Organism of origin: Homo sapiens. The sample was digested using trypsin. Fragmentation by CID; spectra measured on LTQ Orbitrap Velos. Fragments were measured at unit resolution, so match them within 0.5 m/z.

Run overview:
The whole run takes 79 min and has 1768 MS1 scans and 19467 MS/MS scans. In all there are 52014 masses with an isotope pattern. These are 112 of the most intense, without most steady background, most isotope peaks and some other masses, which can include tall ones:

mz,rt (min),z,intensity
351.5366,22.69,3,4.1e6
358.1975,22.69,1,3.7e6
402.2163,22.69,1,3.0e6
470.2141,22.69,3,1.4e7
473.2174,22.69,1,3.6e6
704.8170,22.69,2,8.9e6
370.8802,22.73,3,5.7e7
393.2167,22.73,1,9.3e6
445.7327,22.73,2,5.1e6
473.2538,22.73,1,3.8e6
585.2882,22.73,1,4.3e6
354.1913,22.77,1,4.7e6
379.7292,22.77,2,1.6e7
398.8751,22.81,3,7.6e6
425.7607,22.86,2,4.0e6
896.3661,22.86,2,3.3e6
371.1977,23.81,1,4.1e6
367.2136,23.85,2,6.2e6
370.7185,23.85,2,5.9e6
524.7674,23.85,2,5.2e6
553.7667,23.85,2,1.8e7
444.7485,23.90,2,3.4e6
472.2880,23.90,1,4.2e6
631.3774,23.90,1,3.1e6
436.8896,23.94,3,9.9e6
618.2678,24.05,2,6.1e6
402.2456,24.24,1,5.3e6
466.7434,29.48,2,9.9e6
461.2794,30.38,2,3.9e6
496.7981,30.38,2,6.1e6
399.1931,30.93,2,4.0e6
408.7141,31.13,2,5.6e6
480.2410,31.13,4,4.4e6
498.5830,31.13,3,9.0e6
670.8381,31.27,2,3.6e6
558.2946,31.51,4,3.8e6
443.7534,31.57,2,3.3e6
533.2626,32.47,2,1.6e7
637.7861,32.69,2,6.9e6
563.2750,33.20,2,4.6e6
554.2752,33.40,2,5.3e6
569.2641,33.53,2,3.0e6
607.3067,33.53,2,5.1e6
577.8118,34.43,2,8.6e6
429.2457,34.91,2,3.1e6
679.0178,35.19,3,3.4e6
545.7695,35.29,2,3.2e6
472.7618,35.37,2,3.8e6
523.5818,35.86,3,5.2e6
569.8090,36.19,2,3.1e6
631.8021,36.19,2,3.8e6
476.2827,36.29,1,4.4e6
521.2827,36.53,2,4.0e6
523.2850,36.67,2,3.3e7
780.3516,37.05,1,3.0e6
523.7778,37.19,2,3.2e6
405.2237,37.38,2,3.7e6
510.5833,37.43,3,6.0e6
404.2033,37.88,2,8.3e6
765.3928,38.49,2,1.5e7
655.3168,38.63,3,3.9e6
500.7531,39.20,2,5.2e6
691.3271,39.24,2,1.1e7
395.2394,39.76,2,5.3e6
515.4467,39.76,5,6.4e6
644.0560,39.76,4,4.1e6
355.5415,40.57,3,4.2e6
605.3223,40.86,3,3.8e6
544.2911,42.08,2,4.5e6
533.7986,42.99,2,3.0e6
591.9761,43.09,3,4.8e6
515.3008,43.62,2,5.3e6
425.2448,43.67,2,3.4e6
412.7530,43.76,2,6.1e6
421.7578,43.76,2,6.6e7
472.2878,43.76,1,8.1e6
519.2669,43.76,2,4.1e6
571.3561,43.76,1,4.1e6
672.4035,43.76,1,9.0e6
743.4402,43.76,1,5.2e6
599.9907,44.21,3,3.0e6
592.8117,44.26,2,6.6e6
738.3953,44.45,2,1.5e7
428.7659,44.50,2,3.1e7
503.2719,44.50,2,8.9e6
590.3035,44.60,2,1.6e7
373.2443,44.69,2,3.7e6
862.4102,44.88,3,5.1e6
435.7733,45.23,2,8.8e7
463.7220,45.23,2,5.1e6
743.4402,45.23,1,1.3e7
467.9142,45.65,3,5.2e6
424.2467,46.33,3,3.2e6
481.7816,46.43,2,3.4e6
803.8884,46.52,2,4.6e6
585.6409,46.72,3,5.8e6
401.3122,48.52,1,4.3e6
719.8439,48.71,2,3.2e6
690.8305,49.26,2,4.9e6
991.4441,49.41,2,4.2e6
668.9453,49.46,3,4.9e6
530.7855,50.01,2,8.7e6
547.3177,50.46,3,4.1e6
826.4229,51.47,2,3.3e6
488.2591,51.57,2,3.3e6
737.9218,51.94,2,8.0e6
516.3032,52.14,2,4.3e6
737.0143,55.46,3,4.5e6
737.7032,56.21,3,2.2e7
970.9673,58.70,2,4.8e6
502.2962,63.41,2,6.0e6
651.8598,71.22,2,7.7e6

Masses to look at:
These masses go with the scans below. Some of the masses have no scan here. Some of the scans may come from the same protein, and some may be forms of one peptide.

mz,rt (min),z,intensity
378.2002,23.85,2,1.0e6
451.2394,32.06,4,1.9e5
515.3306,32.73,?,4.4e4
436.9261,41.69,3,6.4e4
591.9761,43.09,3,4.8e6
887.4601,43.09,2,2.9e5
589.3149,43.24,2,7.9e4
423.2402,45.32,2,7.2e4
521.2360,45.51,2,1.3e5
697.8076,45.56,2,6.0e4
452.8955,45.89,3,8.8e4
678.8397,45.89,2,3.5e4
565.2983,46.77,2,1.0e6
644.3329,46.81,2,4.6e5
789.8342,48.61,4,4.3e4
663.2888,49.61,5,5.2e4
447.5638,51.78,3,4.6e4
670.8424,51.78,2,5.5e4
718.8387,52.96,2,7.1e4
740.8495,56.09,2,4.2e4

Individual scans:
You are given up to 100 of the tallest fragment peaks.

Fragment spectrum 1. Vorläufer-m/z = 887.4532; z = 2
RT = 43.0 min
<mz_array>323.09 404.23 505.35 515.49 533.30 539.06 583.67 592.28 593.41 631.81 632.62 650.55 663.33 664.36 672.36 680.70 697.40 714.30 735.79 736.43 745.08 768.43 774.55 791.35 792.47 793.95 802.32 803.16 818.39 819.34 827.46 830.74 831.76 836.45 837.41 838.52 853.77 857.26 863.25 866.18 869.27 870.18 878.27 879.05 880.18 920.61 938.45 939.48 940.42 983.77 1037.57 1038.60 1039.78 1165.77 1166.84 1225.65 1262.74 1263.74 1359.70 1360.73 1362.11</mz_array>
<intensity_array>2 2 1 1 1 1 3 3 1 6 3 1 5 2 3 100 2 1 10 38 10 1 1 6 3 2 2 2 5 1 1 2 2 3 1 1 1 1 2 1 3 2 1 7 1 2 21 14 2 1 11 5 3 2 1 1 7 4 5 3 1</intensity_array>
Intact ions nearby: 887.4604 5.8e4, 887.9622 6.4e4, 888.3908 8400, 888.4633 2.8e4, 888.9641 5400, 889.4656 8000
Top hit: IGDEPPKVFQASTQTR, 0.99
Fragment assignments:
y3+: 404.23
y5+: 592.28
y5+ 13C: 593.41
y11++: 631.81
y6+: 663.33
y6+ 13C: 664.36
y12++: 680.70
y13-H2O++: 735.79
y13++: 745.08
y7+: 791.35
y7+ 13C: 792.47
b8-H2O+: 818.39
b8+: 836.45
b8+ 13C: 837.41
y8+: 938.45
y8+ 13C: 939.48
y9+: 1037.57
y9+ 13C: 1038.60
y11+: 1262.74
y11+ 13C: 1263.74
y12+: 1359.70
y12+ 13C: 1360.73

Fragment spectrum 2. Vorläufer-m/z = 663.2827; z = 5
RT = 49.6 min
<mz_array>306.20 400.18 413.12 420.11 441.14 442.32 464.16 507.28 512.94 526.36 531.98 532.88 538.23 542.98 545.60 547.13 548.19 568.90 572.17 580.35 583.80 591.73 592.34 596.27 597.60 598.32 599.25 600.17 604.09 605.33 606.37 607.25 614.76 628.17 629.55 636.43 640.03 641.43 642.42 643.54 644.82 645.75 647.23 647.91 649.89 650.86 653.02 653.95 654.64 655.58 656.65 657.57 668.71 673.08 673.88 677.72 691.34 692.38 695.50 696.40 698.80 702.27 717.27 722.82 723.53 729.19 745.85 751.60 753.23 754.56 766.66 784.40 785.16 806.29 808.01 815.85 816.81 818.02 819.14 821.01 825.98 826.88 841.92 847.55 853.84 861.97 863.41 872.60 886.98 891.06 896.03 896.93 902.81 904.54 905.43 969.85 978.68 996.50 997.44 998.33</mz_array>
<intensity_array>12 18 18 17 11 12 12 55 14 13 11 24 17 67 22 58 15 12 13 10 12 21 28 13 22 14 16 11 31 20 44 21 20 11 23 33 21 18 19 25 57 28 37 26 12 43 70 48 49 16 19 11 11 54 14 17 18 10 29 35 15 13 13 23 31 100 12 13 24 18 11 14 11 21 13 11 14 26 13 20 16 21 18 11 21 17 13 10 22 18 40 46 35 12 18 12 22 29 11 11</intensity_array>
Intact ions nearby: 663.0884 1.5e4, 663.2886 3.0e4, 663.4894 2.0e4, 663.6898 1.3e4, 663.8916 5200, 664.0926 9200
Top hit: RGHNDGEDSLTHTDVSSFQTMDQM(ox)VSNMR via the M+1 peak, 0.25 or RGHN(deam)DGEDSLTHTDVSSFQTMDQM(ox)VSNMR, 0.25 or RGHNDGEDSLTHTDVSSFQ(deam)TMDQM(ox)VSNMR, 0.20
Fragment assignments (top candidate):
y2+: 306.20
y3+: 420.11
y4+: 507.28
b5+: 580.35
y5+: 606.37
y5+ 13C: 607.25
b18+++: 653.02
b20+++: 729.19
b15++: 818.02
b8-H2O+ or y7-H2O+: 863.41
b24+++: 902.81
b18++: 978.68
y8+: 996.50
y8+ 13C: 997.44

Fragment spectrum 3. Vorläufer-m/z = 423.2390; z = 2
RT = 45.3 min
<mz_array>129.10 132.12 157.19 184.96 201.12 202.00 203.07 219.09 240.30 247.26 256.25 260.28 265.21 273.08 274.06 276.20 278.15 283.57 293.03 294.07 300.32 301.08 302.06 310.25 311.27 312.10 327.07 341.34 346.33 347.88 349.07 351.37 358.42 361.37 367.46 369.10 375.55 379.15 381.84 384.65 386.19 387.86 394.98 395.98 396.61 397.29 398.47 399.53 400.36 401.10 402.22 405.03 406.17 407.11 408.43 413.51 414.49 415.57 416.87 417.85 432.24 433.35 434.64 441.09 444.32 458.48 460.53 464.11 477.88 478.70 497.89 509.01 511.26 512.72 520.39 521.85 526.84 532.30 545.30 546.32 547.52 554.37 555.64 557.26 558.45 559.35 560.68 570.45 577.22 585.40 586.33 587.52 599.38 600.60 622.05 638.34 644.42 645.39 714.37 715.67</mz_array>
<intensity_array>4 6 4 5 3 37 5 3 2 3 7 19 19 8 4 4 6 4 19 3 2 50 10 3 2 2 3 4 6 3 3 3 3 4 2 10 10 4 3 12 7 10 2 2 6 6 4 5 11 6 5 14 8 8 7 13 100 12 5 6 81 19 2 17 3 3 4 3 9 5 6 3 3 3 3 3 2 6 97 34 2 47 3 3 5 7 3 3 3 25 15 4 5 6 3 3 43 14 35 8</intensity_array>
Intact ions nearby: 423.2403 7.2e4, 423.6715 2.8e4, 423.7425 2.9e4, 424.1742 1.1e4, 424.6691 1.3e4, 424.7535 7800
Top hit: SNVLGDKL, 0.99
Fragment assignments:
y1+: 132.12
b2+: 202.00
y2+: 260.28
a3+: 273.08
b3+: 301.08
p-H2O++: 414.49
y4+: 432.24
y4+ 13C: 433.35
y5+: 545.30
y5+ 13C: 546.32
y6+: 644.42
y6+ 13C: 645.39
b7+: 714.37

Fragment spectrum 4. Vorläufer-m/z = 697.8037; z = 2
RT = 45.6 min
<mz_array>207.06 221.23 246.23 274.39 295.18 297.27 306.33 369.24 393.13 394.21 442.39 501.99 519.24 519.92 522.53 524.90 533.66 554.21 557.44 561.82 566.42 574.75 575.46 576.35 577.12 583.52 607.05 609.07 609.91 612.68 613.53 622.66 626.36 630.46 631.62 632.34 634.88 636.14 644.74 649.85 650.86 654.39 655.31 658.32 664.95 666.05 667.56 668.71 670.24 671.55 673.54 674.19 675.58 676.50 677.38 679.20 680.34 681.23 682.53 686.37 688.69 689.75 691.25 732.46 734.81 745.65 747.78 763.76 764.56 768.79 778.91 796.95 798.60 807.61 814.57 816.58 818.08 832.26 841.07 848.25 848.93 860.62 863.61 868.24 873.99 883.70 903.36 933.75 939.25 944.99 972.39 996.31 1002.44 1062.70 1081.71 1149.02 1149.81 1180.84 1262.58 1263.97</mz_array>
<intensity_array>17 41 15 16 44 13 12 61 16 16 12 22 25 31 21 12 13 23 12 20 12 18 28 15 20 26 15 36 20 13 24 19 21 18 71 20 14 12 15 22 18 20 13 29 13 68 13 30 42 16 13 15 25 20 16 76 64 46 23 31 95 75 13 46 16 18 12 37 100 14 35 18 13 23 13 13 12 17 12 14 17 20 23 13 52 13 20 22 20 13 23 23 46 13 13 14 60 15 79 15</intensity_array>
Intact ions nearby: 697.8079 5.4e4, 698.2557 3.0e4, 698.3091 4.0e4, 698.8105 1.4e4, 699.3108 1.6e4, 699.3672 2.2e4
Top hit: TGDEEVNQEFIN, 0.99
Fragment assignments:
y2+ or a3+: 246.23
b3+: 274.39
y4+: 522.53
b6+: 631.62
p-H2O++: 688.69
b7+: 745.65
y6+: 764.56
y7+: 863.61
b9+: 1002.44
b10+: 1149.81
b11+: 1262.58

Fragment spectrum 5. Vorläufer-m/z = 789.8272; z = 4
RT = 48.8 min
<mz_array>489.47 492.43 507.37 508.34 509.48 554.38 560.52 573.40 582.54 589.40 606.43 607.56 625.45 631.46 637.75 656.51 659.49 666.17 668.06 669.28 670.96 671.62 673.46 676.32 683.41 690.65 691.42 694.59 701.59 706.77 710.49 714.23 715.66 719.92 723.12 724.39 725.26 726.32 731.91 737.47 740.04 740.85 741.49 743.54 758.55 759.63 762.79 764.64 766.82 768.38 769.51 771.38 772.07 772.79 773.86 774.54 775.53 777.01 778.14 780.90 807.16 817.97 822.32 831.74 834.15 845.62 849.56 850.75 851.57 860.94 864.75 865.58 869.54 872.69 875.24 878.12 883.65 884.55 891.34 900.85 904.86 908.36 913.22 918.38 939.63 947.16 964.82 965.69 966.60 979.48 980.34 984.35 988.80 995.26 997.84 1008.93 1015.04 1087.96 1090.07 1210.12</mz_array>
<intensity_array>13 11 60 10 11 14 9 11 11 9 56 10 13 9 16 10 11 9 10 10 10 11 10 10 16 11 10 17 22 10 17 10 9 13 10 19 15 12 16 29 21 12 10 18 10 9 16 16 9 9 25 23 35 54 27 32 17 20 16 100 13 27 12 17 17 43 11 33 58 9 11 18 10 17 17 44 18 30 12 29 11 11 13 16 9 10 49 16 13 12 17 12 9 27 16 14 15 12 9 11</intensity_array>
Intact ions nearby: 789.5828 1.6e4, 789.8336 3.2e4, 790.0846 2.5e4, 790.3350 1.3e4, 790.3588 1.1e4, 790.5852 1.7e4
Top hit: GHN(deam)DGEDSLTHTDVSSFQTM(ox)DQMVSNMR, 0.55 or GHNDGEDSLTHTDVSSFQTM(ox)DQMVSNMR via the M+1 peak, 0.30
Fragment assignments (top candidate):
y4+: 507.37
y4+ 13C: 508.34
y5+: 606.43
y5+ 13C: 607.56
y6+: 737.47
y7+: 865.58
b18++: 964.82

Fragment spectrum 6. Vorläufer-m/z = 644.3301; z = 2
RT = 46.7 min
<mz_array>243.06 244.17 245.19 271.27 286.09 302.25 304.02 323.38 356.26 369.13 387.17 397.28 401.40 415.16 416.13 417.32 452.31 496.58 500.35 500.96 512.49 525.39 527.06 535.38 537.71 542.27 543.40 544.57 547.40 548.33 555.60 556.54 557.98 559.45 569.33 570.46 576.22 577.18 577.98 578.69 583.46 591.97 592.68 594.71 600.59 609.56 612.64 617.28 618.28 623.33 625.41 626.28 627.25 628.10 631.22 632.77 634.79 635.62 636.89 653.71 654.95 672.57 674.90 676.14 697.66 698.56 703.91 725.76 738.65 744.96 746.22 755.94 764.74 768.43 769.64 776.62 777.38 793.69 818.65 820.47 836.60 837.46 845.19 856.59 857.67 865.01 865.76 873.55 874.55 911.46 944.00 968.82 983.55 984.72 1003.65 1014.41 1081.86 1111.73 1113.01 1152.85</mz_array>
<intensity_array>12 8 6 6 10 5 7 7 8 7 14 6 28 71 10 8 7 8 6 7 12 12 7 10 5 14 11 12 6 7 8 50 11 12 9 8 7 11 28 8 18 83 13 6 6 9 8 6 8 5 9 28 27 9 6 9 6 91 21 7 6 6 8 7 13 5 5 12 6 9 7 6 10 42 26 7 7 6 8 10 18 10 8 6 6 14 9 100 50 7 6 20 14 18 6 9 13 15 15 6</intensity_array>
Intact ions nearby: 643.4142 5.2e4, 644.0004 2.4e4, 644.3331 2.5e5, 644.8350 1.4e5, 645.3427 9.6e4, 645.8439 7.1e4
Against scan 1, this peptide measures about 486.25 Da lighter. The peaks in common include that scan's b8+. Moved by the same mass: scan 1's y8+ to 452.31 (y4+ here), y11+ to 776.62 (y7+ here), y12+ to 873.55 (y8+ here).
Top hit: IGDEPPKVFQAS, 0.99
Fragment assignments:
b3+: 286.09
a4+: 387.17
b4-H2O+: 397.28
b4+: 415.16
b4+ 13C: 416.13
y4+: 452.31
b5+: 512.49
b10++: 556.54
y10++: 559.45
b11++: 591.97
p-H2O++: 635.62
y7+: 776.62
b8+: 836.60
b8+ 13C: 837.46
y8-NH3+: 856.59
y8+: 873.55
y8+ 13C: 874.55
b9+: 983.55
b10+: 1111.73

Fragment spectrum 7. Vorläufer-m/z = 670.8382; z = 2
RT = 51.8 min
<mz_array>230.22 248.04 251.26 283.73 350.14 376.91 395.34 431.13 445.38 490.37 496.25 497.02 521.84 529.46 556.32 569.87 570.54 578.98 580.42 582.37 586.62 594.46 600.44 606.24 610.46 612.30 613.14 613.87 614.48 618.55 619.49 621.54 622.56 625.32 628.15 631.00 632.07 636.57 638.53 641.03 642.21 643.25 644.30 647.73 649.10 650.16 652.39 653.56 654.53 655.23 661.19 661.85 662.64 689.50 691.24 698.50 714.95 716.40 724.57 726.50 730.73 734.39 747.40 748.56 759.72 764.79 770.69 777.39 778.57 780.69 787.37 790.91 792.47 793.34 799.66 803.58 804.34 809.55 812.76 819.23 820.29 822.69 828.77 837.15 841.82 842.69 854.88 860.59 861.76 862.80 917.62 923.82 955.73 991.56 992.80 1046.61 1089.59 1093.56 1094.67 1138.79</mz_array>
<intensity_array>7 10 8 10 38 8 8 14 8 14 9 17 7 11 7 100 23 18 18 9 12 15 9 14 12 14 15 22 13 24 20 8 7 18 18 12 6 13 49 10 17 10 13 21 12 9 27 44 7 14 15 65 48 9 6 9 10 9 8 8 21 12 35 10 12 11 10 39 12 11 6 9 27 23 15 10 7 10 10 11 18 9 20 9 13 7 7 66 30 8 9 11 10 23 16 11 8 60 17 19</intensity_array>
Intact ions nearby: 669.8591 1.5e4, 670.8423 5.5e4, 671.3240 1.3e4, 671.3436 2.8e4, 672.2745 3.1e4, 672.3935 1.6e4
Top hit: SDFMLEKLETK, 0.99
Fragment assignments:
y2-H2O+: 230.22
y2+: 248.04
b3+: 350.14
y4+: 490.37
y9++: 569.87
y5+: 618.55
p-H2O++: 661.85
y6+: 747.40
y6+ 13C: 748.56
y7+: 860.59
y7+ 13C: 861.76
y8+: 991.56
b9+: 1093.56
b9+ 13C: 1094.67
y9+: 1138.79

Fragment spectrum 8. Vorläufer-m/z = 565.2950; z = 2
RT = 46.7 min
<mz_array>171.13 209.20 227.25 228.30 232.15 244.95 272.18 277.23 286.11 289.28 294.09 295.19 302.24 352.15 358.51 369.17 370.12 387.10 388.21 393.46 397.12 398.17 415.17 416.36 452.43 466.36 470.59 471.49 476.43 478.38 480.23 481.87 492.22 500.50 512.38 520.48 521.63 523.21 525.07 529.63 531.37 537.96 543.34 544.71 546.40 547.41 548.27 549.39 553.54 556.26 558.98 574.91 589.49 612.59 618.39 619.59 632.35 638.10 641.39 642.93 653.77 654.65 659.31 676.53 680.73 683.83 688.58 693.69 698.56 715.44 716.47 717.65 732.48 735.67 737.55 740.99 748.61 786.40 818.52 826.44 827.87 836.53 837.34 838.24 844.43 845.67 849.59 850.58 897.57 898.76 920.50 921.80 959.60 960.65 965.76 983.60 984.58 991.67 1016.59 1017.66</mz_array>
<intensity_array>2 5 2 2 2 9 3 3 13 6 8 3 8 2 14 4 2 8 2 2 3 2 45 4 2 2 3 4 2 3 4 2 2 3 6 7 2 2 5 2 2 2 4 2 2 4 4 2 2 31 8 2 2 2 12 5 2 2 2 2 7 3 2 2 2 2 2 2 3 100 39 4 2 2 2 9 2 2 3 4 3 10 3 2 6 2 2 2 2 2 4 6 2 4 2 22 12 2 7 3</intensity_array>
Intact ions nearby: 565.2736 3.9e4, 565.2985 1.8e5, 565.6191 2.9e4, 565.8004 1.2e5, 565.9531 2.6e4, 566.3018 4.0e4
Relative to scan 6, this peptide measures about 158.07 Da lighter. The peaks in common include scan 6's b3+, b4+, b5+, b8+ and b9+. Shifted by that mass: that scan's y4+ to 294.09 (y2+ here), y7+ to 618.39 (y5+ here), y8+ to 715.44 (y6+ here).
Top hit: IGDEPPKVFQ, 0.99
Fragment assignments:
y2-NH3+: 277.23
b3+: 286.11
y2+: 294.09
y6++: 358.51
a4+: 387.10
b4-H2O+: 397.12
b4+: 415.17
b4+ 13C: 416.36
b5+: 512.38
p-H2O++: 556.26
y5+: 618.39
y5+ 13C: 619.59
y6+: 715.44
y6+ 13C: 716.47
b7+: 737.55
b8-H2O+: 818.52
y7-H2O+: 826.44
b8+: 836.53
b8+ 13C: 837.34
y7+: 844.43
y8+: 959.60
b9+: 983.60
b9+ 13C: 984.58
y9+: 1016.59
y9+ 13C: 1017.66

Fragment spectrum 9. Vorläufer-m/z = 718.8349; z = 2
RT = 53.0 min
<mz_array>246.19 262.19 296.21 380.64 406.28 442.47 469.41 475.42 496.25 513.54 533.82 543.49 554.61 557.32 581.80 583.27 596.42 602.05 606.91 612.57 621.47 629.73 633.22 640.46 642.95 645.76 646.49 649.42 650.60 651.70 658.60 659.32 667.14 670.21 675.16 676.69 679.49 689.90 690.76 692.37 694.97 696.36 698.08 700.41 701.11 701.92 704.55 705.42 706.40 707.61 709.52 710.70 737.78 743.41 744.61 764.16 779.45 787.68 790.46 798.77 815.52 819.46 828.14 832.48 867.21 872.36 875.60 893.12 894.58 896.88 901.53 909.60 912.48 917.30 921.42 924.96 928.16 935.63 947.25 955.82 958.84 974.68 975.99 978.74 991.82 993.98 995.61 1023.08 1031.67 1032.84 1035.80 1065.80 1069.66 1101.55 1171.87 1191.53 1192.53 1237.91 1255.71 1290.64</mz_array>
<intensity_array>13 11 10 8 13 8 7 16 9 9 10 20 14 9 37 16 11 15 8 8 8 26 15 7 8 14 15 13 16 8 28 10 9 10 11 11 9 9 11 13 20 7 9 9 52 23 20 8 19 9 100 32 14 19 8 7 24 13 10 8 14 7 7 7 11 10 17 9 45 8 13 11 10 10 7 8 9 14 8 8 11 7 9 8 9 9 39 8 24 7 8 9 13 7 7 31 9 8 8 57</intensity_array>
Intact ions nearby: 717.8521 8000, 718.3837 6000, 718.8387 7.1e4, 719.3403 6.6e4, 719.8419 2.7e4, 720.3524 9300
Top hit: YNQPFEDTPVVQ, 0.99
Fragment assignments:
y2+: 246.19
b3+: 406.28
y4+: 442.47
a4+: 475.42
y5+: 543.49
y6-H2O+: 640.46
b5+: 650.60
b5+ 13C: 651.70
y6+: 658.60
p-H2O++: 709.52
b6+: 779.45
y7+: 787.68
b7+: 894.58
b8-NH3+: 978.74
b8+: 995.61
y9+: 1031.67
y9+ 13C: 1032.84
b10+: 1191.53
b10+ 13C: 1192.53
y11-H2O+: 1255.71
b11+: 1290.64

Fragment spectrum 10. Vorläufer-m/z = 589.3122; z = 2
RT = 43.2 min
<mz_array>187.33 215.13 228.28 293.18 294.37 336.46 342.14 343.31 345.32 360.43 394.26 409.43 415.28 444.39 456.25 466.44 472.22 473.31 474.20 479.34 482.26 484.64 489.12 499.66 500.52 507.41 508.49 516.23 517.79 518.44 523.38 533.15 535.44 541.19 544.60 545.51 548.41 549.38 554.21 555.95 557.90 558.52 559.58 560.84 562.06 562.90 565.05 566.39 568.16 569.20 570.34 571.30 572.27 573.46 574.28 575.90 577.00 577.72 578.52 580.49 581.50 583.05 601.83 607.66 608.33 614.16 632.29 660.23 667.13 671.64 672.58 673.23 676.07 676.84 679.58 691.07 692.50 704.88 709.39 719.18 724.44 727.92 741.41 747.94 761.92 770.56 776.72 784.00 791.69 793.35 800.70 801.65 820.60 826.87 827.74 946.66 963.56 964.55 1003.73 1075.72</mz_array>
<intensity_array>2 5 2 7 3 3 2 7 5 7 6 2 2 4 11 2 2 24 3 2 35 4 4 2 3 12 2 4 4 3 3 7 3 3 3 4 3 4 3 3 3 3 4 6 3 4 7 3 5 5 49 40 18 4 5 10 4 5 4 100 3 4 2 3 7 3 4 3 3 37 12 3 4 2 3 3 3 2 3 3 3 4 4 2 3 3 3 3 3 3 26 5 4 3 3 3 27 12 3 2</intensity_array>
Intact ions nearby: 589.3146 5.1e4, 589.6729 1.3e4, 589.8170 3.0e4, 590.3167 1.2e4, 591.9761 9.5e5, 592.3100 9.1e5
Top hit: LTYETPQGLR, 0.99
Fragment assignments:
b2+: 215.13
y3+: 345.32
y4-NH3+: 456.25
y4+: 473.31
y4+ 13C: 474.20
a4+: 479.34
y8++: 482.26
b4+: 507.41
b4+ 13C: 508.49
y5+: 570.34
p-H2O++: 580.49
b5+: 608.33
y6+: 671.64
y6+ 13C: 672.58
y7+: 800.70
y7+ 13C: 801.65
y8+: 963.56
y8+ 13C: 964.55

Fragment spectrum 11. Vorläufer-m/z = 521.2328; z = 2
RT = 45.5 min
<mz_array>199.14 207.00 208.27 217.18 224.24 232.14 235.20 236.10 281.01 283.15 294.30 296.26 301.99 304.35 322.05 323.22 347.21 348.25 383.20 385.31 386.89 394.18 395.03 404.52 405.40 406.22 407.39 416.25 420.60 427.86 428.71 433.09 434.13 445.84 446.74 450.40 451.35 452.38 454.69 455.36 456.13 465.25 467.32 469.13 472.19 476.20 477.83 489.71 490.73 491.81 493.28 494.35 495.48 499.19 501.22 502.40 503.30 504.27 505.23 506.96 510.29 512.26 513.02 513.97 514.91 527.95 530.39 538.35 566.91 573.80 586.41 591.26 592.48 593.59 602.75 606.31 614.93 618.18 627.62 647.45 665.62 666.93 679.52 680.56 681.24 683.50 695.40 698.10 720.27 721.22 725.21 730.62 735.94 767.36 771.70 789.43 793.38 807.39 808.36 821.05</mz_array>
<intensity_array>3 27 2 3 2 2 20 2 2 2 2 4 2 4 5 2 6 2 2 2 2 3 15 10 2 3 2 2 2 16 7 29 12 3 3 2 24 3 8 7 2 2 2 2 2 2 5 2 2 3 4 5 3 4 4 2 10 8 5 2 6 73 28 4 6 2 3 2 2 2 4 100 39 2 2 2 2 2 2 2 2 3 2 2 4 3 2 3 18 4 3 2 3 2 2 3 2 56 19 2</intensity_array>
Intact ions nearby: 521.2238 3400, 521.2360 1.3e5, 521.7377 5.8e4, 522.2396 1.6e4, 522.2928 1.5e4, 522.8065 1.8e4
Top hit: SFSEPFGRD, 0.99
Fragment assignments:
a2+: 207.00
b2-H2O+: 217.18
b2+: 235.20
b3+: 322.05
y3+: 347.21
y7++: 404.52
b4-H2O+: 433.09
b4+: 451.35
b4+ 13C: 452.38
b8++: 454.69
y4-H2O+: 476.20
y4+: 494.35
p-H2O++: 512.26
y5+: 591.26
y6+: 720.27
y6+ 13C: 721.22
y7-H2O+: 789.43
y7+: 807.39
y7+ 13C: 808.36

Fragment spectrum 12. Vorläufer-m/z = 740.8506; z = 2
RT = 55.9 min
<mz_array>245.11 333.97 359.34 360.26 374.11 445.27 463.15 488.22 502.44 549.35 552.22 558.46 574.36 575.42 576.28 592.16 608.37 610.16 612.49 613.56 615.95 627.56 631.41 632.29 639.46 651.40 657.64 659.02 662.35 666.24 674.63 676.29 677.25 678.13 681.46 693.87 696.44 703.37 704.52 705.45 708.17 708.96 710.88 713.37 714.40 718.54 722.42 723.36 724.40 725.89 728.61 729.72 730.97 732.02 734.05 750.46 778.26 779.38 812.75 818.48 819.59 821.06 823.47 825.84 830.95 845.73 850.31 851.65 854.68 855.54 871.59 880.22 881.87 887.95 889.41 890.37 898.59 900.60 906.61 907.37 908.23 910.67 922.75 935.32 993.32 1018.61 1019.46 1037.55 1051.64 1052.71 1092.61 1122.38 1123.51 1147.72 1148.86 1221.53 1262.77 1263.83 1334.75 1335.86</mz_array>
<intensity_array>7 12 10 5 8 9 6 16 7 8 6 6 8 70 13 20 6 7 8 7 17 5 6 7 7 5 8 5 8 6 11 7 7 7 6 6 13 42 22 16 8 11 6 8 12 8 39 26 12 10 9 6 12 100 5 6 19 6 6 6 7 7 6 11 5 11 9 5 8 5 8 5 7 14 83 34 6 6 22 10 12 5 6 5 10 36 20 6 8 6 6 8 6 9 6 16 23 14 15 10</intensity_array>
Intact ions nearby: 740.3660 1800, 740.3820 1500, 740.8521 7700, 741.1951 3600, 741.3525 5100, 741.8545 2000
Top hit: AFDEEWQSEVLK, 0.99
Fragment assignments:
b3+: 333.97
y3+: 359.34
b4-H2O+ or y7++: 445.27
b4+: 463.15
y4+: 488.22
y5+: 575.42
y5+ 13C: 576.28
b5+: 592.16
y6+: 703.37
y6+ 13C: 704.52
p-H2O++: 732.02
b6+: 778.26
b6+ 13C: 779.38
y7-H2O+: 871.59
y7+: 889.41
y7+ 13C: 890.37
b8+: 993.32
y8+: 1018.61
y8+ 13C: 1019.46
b9+: 1122.38
b9+ 13C: 1123.51
y9+: 1147.72
y9+ 13C: 1148.86
b10+: 1221.53
y10+: 1262.77
y10+ 13C: 1263.83
b11+: 1334.75
b11+ 13C: 1335.86

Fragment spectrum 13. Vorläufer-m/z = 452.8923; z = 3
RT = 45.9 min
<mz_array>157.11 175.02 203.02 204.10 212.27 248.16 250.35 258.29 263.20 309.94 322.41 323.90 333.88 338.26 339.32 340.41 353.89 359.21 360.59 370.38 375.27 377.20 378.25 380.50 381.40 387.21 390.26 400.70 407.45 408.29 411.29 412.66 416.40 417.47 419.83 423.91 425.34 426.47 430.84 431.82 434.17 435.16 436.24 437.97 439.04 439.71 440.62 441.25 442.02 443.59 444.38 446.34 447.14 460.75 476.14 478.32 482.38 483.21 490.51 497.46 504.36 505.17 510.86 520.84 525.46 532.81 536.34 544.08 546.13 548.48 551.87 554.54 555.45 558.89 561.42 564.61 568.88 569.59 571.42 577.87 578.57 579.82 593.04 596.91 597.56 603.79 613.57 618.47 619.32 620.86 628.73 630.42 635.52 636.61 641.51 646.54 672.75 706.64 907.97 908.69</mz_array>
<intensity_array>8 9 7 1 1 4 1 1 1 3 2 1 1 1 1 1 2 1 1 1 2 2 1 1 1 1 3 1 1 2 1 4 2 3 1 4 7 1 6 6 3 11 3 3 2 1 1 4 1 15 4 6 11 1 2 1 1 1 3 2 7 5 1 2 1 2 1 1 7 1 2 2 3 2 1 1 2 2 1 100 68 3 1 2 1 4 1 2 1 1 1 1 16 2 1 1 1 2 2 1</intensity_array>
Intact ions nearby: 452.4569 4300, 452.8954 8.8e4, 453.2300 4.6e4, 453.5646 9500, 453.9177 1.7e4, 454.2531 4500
Against scan 7, the neutral mass is about 15.99 Da heavier. Recurring here: scan 7's y2+ and y5+. Moved by the same mass, divided by the ion's charge: scan 7's y9++ to 577.87.
Top hit: SDFM(ox)LEKLETK, 0.99
Fragment assignments:
a2+: 175.02
b2+: 203.02
y2+: 248.16
y5++: 309.94
y7++: 430.84
b7++: 434.17
p-H2O+++: 447.14
y8++: 504.36
b9++: 555.45
y9++: 577.87
y5+: 618.47
y10++: 635.52

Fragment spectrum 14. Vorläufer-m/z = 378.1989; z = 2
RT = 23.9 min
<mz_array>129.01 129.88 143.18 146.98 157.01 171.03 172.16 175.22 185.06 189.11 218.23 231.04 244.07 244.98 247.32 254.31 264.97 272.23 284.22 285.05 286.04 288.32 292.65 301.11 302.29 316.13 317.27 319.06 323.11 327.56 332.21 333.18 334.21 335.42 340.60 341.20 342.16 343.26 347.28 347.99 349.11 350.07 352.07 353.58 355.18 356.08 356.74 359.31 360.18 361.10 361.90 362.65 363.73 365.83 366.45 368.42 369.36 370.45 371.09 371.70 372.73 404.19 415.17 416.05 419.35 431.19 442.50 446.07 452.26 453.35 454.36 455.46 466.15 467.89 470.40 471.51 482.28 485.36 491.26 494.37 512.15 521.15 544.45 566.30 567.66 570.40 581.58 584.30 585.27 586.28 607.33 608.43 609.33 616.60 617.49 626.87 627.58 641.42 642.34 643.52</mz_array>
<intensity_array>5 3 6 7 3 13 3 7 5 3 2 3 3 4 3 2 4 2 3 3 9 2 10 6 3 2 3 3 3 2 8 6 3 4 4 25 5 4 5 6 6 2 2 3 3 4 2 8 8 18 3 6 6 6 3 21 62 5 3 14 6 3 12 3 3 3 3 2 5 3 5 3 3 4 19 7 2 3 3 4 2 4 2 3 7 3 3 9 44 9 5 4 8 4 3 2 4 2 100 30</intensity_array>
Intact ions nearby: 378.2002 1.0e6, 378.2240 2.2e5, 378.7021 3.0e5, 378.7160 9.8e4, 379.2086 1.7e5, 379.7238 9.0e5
Compared with scan 8, this peptide measures about 374.19 Da lighter. Shared peaks include that scan's b3+, b4+ and b5+. Moved by the same mass: that scan's b9+ to 609.33 (b6+ here), y5+ to 244.07 (y2+ here), y6+ to 341.20 (y3+ here), y7+ to 470.40 (y4+ here), y8+ to 585.27 (y5+ here).
Top hit: IGDEPPK, 0.99
Fragment assignments:
b2+: 171.03
y2+: 244.07
b3+: 286.04
y3+: 341.20
p-H2O++: 369.36
b4+: 415.17
b4+ 13C: 416.05
y4+: 470.40
y4+ 13C: 471.51
b5+: 512.15
y5+: 585.27
y5+ 13C: 586.28
b6+: 609.33
y6+: 642.34
y6+ 13C: 643.52

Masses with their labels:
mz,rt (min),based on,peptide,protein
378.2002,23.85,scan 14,IGDEPPK,MLF1
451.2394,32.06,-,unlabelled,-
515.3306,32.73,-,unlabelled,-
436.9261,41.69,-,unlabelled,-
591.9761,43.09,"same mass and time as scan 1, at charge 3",IGDEPPKVFQASTQTR,MLF1
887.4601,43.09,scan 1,IGDEPPKVFQASTQTR,MLF1
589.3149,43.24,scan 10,LTYETPQGLR,HJURP
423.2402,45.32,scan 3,SNVLGDKL,MLF1
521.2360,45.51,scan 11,SFSEPFGRD,MLF1
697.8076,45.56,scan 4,TGDEEVNQEFIN,MLF1
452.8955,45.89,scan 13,SDFM(ox)LEKLETK,HJURP
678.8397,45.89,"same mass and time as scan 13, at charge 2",SDFM(ox)LEKLETK,HJURP
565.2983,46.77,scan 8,IGDEPPKVFQ,MLF1
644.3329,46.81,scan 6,IGDEPPKVFQAS,MLF1
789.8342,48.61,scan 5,GHN(deam)DGEDSLTHTDVSSFQTM(ox)DQMVSNMR (modification uncertain),MLF1
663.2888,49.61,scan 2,RGHNDGEDSLTHTDVSSFQTMDQM(ox)VSNMR via the M+1 peak (only a guess),"MLF1, if the peptide is right"
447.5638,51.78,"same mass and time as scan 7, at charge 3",SDFMLEKLETK,HJURP
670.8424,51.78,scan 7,SDFMLEKLETK,HJURP
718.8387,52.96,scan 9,YNQPFEDTPVVQ,HJURP
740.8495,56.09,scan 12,AFDEEWQSEVLK,MLF1

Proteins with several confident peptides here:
- Scans 1, 3, 4, 5, 6, 8, 11, 12 and 14: 9 peptides of Myeloid leukemia factor 1 (MLF1, P58340). These scans cover residues 32-40, 56-83, 116-131, 175-186, 194-205 and 249-256 of its 268 residues. Scan 2 may belong here too.
- Scans 7, 9, 10 and 13: 3 peptides of Holliday junction recognition protein (HJURP, Q8NCD3). These scans cover residues 40-51, 55-64 and 736-746 of its 748 residues.